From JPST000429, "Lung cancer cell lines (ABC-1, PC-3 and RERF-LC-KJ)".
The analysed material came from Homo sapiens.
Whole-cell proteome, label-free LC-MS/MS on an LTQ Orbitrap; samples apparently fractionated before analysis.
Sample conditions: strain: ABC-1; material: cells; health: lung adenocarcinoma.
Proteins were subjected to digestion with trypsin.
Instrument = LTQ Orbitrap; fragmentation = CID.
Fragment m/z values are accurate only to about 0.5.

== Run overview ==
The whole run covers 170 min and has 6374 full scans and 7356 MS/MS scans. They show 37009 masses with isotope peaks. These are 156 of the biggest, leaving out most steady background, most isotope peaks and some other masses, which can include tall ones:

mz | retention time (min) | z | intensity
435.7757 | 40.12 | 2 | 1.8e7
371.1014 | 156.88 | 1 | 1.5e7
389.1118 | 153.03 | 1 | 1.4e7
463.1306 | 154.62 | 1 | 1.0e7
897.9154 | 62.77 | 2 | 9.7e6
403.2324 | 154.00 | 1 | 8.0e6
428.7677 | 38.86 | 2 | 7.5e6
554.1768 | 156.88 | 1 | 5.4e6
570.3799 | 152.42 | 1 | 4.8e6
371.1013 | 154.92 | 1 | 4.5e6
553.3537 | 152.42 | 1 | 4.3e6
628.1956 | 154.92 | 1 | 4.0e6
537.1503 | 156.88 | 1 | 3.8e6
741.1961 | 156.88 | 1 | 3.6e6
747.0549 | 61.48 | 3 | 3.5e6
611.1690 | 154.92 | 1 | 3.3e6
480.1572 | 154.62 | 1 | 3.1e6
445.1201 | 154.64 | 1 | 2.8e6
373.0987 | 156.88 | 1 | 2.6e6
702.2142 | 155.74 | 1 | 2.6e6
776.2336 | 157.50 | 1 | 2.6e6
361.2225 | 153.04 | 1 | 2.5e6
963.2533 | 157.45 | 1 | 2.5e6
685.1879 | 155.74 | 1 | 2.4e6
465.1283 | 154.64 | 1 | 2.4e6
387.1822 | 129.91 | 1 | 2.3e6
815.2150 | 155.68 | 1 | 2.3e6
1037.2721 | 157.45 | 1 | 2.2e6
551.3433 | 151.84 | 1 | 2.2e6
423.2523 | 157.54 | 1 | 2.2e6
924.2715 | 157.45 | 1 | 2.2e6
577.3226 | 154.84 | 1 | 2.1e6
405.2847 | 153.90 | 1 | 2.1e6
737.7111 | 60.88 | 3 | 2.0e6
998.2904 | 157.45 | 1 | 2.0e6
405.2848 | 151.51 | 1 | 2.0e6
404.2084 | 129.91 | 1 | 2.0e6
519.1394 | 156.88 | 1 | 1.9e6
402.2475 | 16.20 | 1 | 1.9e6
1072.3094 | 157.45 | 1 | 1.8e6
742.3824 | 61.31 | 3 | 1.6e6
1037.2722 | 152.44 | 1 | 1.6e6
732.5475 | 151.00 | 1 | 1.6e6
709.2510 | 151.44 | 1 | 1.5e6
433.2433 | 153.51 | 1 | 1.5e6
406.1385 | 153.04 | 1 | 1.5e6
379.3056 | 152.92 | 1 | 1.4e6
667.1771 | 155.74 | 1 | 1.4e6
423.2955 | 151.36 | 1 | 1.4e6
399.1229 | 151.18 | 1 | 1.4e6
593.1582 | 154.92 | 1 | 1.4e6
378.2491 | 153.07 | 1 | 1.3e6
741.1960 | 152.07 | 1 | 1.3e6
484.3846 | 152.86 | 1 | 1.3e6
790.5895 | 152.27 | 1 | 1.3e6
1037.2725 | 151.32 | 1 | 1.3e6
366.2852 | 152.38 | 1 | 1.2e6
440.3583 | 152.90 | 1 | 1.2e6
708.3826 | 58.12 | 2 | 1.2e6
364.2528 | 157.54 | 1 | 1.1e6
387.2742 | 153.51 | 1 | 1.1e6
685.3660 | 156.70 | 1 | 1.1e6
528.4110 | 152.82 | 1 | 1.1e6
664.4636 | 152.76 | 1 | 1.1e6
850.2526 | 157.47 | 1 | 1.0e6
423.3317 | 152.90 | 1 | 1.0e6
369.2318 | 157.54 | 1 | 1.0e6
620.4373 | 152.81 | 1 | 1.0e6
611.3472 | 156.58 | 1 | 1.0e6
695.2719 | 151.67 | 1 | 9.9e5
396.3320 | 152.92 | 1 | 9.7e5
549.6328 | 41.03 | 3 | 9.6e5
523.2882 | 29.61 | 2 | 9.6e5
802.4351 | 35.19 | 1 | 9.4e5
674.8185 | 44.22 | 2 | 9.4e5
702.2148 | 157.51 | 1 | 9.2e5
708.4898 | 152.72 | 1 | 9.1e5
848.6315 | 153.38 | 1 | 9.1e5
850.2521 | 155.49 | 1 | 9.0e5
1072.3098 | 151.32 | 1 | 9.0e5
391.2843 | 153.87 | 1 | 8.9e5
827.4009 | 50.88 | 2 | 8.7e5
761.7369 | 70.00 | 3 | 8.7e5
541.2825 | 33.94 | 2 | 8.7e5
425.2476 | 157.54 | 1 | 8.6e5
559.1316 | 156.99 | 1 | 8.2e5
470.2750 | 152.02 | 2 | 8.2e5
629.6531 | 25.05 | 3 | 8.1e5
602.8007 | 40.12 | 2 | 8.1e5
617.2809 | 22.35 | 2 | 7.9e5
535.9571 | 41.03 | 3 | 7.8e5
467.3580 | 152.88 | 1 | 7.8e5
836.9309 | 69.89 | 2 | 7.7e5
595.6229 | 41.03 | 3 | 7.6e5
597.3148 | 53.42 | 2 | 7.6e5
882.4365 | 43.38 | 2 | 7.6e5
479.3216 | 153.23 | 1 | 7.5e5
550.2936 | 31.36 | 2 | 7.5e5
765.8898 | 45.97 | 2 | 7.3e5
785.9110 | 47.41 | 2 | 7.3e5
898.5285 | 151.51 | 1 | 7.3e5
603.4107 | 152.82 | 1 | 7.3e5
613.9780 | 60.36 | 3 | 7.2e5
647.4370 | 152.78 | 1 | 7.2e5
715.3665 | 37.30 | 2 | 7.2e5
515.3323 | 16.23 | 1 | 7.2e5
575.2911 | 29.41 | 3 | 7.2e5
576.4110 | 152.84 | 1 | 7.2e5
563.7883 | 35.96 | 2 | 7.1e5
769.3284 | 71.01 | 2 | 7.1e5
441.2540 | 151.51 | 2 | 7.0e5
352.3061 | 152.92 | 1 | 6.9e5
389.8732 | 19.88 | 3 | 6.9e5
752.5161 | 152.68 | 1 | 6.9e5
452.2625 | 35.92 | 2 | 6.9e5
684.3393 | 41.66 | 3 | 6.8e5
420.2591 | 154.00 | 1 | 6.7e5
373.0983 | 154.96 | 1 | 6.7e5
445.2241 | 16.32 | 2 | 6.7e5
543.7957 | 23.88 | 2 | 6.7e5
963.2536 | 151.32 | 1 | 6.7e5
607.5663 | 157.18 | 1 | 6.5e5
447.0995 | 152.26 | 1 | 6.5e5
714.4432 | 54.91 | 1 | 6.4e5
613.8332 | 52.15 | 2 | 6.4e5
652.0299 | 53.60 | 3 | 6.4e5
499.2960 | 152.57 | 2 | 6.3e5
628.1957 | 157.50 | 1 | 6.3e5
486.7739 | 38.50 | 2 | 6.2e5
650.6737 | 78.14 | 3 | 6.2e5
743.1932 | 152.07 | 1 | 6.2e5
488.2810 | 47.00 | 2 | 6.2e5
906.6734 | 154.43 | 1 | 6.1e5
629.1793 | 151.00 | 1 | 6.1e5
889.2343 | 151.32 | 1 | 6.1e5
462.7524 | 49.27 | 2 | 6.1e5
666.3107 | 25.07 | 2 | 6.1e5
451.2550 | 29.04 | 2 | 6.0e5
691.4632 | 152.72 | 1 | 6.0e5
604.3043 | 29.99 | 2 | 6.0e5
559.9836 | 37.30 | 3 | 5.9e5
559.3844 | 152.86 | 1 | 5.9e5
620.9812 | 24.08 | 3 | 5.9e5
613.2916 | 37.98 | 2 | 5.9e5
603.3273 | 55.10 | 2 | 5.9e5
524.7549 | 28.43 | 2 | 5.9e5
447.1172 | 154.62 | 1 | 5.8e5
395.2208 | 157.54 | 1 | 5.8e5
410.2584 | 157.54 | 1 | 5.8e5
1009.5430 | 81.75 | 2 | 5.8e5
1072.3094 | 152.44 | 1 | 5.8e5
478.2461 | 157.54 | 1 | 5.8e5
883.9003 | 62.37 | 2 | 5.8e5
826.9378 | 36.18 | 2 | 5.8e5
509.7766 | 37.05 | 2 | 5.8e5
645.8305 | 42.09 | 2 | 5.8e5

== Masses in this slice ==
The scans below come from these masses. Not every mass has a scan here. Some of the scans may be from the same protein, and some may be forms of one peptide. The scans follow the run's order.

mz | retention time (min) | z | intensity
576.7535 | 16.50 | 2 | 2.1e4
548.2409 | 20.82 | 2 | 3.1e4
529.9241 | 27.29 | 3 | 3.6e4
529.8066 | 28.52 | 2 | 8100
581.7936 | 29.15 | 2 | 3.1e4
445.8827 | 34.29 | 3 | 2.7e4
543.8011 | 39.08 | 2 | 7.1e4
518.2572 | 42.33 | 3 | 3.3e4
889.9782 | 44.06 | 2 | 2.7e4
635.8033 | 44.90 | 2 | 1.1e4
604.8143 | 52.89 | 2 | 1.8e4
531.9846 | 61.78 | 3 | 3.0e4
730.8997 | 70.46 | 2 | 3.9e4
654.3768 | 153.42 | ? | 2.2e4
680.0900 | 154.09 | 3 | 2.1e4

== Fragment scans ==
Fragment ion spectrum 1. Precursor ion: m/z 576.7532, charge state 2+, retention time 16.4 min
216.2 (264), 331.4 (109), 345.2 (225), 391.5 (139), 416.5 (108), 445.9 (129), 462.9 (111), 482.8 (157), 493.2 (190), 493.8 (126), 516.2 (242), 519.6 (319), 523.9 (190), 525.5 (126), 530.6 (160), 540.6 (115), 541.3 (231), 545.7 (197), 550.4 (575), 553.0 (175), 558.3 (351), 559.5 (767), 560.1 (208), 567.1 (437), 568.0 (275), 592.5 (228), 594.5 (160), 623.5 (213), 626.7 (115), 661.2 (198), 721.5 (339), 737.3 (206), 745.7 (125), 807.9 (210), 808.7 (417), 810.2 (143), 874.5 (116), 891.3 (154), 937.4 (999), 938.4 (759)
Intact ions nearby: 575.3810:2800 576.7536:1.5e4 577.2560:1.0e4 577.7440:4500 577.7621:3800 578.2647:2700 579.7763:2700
Interpreted peaks: 391.5: y3+ | 623.5: y5+ | 737.3: y6+ | 808.7: y7+ | 937.4: y8+ | 216.2: b2+ | 345.2: b3+ | 661.2: b6+ | 891.3: b8+ | 874.5: b8-NH3+ | 938.4: y8+ iso1
Peptide: SQEANMTESR
Reliability: 99%
Next best: none found

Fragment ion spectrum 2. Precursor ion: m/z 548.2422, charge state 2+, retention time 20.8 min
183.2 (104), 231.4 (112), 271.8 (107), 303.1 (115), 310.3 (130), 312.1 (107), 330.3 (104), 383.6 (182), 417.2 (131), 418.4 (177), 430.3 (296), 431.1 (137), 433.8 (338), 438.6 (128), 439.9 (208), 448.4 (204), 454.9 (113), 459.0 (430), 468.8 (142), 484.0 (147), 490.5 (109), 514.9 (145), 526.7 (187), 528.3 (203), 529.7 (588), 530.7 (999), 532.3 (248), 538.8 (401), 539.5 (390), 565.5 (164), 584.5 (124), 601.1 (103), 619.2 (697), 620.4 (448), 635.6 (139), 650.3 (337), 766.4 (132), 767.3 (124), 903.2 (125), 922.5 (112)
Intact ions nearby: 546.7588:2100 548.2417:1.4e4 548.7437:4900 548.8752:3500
Interpreted peaks: 303.1: y2+ | 417.2: y3+ | 532.3: y4+ | 619.2: y5+ | 310.3: y5++ | 766.4: y6+ | 448.4: y7++ | 484.0: y8++ | 330.3: b3+ | 183.2: b2-H2O+ | 312.1: b3-H2O+ | 903.2: b8-H2O+ | 538.8: precursor-H2O++
Peptide: EAEFSDNQR
Reliability: 99%
Next best: none found

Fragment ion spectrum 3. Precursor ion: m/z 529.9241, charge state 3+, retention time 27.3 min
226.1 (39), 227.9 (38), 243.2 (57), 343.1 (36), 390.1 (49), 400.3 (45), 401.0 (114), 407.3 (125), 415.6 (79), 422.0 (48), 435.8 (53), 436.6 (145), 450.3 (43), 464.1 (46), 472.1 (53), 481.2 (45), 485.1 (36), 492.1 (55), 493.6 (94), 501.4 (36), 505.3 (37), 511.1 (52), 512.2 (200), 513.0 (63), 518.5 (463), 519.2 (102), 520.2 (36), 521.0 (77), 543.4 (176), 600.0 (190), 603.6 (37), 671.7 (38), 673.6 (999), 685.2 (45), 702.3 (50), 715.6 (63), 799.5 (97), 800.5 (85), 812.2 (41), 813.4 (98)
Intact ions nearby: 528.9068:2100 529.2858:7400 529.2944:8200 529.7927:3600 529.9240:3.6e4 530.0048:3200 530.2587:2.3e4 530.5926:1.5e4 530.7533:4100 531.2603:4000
Interpreted peaks: 450.3: y7++ | 493.6: y8++ | 543.4: y9++ | 600.0: y10++ | 673.6: y11++ | 243.2: b2+ | 390.1: b3+ | 226.1: b2-NH3+
Peptide: NQFIVSHSENQER
Reliability: 90%
Next best: none found

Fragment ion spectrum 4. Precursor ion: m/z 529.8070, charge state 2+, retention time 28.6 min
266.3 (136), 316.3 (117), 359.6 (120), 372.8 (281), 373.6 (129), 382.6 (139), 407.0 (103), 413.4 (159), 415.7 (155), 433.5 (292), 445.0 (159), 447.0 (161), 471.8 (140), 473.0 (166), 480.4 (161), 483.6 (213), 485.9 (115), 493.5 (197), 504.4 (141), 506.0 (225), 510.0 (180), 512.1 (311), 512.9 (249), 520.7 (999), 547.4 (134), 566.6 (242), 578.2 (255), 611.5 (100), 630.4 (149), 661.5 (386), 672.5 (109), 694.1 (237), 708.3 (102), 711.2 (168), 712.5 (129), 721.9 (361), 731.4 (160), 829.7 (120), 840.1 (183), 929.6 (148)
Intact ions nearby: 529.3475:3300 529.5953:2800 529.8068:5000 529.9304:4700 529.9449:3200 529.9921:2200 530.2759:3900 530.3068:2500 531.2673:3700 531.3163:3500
Interpreted peaks: no ion series assigned
Peptide: none found

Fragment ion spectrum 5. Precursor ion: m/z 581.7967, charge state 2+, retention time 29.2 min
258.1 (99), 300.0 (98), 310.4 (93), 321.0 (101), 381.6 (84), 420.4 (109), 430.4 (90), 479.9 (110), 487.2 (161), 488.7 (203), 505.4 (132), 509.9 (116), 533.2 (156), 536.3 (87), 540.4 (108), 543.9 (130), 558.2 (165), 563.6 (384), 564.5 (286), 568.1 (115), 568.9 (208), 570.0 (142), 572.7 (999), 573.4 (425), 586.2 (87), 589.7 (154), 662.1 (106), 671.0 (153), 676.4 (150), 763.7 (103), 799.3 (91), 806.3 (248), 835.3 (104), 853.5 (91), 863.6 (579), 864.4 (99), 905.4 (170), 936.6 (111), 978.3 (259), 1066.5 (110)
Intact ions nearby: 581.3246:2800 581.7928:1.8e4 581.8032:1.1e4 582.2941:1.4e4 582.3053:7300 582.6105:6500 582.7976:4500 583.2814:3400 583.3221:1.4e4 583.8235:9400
Interpreted peaks: 806.3: y7+ | 863.6: y8+ | 978.3: y9+ | 533.2: y10++ | 300.0: b3+ | 853.5: b9+ | 835.3: b9-H2O+ | 572.7: precursor-H2O++ | 864.4: y8+ iso1
Peptide: PSDGPSQIAYK
Reliability: 98%
Next best: none found

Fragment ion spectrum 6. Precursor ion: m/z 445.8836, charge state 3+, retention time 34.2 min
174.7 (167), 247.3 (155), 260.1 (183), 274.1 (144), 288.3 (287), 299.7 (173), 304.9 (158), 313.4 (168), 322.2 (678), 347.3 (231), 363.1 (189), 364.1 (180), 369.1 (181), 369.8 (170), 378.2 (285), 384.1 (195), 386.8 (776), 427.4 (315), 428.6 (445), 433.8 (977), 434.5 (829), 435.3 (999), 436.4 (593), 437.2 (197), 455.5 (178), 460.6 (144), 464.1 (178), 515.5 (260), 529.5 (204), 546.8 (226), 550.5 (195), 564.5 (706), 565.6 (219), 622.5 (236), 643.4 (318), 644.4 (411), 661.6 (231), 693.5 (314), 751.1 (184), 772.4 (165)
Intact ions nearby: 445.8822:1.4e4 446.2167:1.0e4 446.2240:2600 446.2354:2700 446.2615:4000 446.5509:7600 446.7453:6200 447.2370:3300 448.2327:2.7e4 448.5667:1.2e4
Interpreted peaks: 288.3: y2+ | 435.3: y3+ | 564.5: y4+ | 693.5: y5+ | 347.3: y5++ | 643.4: b5+ | 322.2: b5++ | 772.4: b6+ | 386.8: b6++ | 313.4: b5-H2O++ | 565.6: y4+ iso1
Peptide: DRENQEEFLR
Reliability: 99%
Next best: none found

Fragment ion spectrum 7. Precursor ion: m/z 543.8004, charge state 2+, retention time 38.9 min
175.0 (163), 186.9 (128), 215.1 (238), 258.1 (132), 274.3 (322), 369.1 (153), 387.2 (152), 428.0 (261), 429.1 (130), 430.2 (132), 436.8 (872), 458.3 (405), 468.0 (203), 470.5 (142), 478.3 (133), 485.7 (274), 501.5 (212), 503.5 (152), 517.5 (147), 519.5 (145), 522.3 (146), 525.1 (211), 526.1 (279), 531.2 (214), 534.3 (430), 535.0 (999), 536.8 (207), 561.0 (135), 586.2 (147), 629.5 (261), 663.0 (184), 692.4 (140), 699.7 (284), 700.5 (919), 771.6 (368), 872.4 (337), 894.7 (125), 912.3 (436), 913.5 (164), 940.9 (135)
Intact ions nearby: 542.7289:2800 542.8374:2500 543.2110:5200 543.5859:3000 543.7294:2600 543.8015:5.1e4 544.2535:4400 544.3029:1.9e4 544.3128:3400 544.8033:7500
Interpreted peaks: 175.0: y1+ | 274.3: y2+ | 501.5: y4+ | 629.5: y5+ | 700.5: y6+ | 771.6: y7+ | 872.4: y8+ | 436.8: y8++ | 215.1: b2+ | 458.3: b5+ | 894.7: b9-H2O+ | 387.2: b4+ or y3+ | 535.0: precursor-H2O++
Peptide: DVTAAQNLVR
Reliability: 99%
Next best: none found

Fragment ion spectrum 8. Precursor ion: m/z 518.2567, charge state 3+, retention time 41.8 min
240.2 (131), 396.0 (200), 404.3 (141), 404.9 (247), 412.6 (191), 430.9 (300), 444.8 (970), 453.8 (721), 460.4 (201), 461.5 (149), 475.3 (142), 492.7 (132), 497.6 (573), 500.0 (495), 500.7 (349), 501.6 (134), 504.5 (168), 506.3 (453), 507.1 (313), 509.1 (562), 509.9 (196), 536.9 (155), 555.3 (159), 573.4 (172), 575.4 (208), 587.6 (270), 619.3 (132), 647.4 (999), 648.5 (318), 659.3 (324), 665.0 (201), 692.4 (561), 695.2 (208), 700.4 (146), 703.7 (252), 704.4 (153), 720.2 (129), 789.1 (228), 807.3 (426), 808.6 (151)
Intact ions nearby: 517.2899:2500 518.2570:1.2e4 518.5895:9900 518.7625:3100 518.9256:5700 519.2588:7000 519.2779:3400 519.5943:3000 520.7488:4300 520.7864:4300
Interpreted peaks: 647.4: y6+ | 720.2: b6+ | 807.3: b7+ | 404.3: b7++ | 453.8: b8++ | 497.6: b9++ | 444.8: b8-H2O++ | 659.3: b12-H2O++ | 703.7: y13++ or b13++ | 648.5: y6+ iso1
Peptide: FQEEADSVSQTLAK
Reliability: 90%
Next best: none found

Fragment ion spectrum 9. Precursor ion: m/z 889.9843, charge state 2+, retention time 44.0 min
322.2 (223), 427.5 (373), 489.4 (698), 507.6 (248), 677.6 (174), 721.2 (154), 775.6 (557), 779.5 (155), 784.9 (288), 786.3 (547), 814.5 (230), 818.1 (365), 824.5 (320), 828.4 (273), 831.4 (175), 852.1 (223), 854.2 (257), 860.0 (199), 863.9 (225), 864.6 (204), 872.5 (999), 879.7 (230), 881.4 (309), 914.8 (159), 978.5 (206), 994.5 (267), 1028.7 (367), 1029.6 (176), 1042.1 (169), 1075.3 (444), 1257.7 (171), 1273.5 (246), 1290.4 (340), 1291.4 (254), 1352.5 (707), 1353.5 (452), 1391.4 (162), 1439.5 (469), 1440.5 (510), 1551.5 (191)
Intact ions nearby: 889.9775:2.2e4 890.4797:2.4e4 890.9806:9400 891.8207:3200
Interpreted peaks: 489.4: y4+ | 786.3: y7+ | 1028.7: y9+ | 1352.5: y12+ | 1439.5: y13+ | 784.9: y14++ | 427.5: b4+ | 1290.4: b12+ | 322.2: b3-H2O+ | 1273.5: b12-NH3+ | 881.4: precursor-H2O++ | 1029.6: y9+ iso1 | 1291.4: b12+ iso1 | 1353.5: y12+ iso1 | 1440.5: y13+ iso1
Peptide: NPQSPNLQNPTVTLQK
Reliability: 90%
Next best: none found

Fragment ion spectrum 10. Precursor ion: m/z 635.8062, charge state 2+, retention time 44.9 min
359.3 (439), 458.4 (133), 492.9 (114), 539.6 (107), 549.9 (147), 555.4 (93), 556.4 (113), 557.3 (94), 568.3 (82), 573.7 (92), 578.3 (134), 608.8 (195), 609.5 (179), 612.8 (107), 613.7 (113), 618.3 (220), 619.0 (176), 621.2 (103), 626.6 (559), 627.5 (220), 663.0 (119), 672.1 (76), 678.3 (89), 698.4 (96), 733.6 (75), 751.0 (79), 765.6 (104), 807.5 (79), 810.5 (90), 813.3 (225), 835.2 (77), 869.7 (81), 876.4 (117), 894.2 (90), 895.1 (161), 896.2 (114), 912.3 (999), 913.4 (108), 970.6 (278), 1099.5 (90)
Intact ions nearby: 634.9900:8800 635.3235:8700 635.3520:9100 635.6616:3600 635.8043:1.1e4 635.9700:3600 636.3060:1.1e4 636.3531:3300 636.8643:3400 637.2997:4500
Interpreted peaks: 359.3: y3+ | 458.4: y4+ | 578.3: y10++ | 813.3: b7+ | 912.3: b8+ | 626.6: precursor-H2O++ | 913.4: b8+ iso1
Peptide: DFYSSNVVPDK
Reliability: 90%
Next best: none found

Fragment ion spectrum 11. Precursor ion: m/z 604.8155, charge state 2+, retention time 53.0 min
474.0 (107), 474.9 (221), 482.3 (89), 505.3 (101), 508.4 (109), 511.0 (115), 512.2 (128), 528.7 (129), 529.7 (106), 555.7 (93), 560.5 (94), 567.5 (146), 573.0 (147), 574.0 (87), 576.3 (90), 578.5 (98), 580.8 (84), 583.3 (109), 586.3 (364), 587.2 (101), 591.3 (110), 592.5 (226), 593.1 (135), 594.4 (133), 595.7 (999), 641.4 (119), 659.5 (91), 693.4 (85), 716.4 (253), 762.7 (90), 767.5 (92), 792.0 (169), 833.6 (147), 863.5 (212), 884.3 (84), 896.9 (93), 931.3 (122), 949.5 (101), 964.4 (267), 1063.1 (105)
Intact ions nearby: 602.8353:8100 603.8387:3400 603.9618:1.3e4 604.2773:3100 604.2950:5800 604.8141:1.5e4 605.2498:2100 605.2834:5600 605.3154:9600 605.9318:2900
Interpreted peaks: 659.5: y6+ | 716.4: y7+ | 863.5: y8+ | 964.4: y9+ | 949.5: b9+ | 641.4: y6-H2O+ | 931.3: b9-H2O+ | 595.7: precursor-H2O++
Peptide: DETFGNTALLK
Reliability: 99%
Next best: none found

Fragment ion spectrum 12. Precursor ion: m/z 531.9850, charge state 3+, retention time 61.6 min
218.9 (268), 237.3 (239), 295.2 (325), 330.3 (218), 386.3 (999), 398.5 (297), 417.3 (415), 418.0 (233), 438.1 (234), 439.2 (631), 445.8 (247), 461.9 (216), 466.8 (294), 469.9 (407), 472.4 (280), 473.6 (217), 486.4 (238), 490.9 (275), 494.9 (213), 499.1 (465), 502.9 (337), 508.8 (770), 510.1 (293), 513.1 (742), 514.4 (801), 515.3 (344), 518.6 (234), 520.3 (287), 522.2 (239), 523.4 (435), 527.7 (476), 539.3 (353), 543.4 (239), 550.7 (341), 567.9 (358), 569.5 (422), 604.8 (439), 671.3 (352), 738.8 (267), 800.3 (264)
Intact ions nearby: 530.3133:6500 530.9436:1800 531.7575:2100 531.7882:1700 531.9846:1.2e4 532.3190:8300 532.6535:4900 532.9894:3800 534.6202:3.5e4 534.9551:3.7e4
Interpreted peaks: 386.3: y3+ | 604.8: b11++ | 499.1: b9++ or y4+
Peptide: KSENLLPITVLPNR
Reliability: 60%
Next best: none found

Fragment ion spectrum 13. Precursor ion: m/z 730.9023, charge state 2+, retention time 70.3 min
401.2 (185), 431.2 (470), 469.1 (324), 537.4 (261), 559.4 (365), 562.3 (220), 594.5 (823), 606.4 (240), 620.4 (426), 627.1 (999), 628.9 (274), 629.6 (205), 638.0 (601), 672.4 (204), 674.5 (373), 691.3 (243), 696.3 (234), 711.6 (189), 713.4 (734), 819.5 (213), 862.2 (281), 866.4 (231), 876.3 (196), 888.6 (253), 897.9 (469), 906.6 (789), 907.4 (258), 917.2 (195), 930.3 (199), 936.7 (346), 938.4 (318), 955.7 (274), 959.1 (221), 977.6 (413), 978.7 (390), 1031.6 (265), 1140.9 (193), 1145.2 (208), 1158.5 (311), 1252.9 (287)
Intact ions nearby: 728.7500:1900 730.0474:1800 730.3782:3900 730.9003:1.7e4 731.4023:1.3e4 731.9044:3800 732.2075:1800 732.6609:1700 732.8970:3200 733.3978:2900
Interpreted peaks: 431.2: y3+ | 559.4: y4+ | 672.4: y5+ | 819.5: y6+ | 906.6: y7+ | 977.6: y8+ | 594.5: y10++ | 638.0: y11++ | 1158.5: b11+ | 888.6: y7-H2O+ | 537.4: b6-H2O+
Peptide: VSSPLASFLQQQR
Reliability: 99%
Next best: none found

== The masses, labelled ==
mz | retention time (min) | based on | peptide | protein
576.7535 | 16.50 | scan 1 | SQEANMTESR | EXPH5
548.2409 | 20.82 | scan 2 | EAEFSDNQR | EXPH5
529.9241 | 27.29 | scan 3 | NQFIVSHSENQER | EXPH5
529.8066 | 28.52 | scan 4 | unknown | -
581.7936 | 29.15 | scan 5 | PSDGPSQIAYK | EVPL
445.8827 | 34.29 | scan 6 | DRENQEEFLR | EXPH5
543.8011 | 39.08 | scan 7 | DVTAAQNLVR | EXPH5
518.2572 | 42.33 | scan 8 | FQEEADSVSQTLAK | EVPL
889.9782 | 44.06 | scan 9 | NPQSPNLQNPTVTLQK | EXPH5
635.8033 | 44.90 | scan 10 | DFYSSNVVPDK | SYTL2 (or a close relative)
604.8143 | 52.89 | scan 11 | DETFGNTALLK | SYTL2
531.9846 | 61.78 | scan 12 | KSENLLPITVLPNR (uncertain) | EXPH5, if the peptide is right
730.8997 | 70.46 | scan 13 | VSSPLASFLQQQR | EXPH5
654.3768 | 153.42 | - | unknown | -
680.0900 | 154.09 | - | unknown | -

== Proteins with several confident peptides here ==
- Scans 1, 2, 3, 6, 7, 9 and 13: 7 peptides of Exophilin-5 (EXPH5, Q8NEV8). These scans cover residues 381-390, 640-655, 933-945, 1544-1553, 1718-1727, 1742-1750 and 1766-1778 of its 1989 residues. Scan 12 may belong here too.
- Scans 5 and 8: 2 peptides of Envoplakin (EVPL, Q92817). These scans cover residues 338-351 and 776-786 of its 2033 residues.
- Scans 10 and 11: 2 peptides of Isoform 5 of Synaptotagmin-like protein 2 (SYTL2, Q9HCH5-7). These scans cover residues 307-317 and 465-475 of its 1256 residues. 1 of the peptides could also come from a close relative.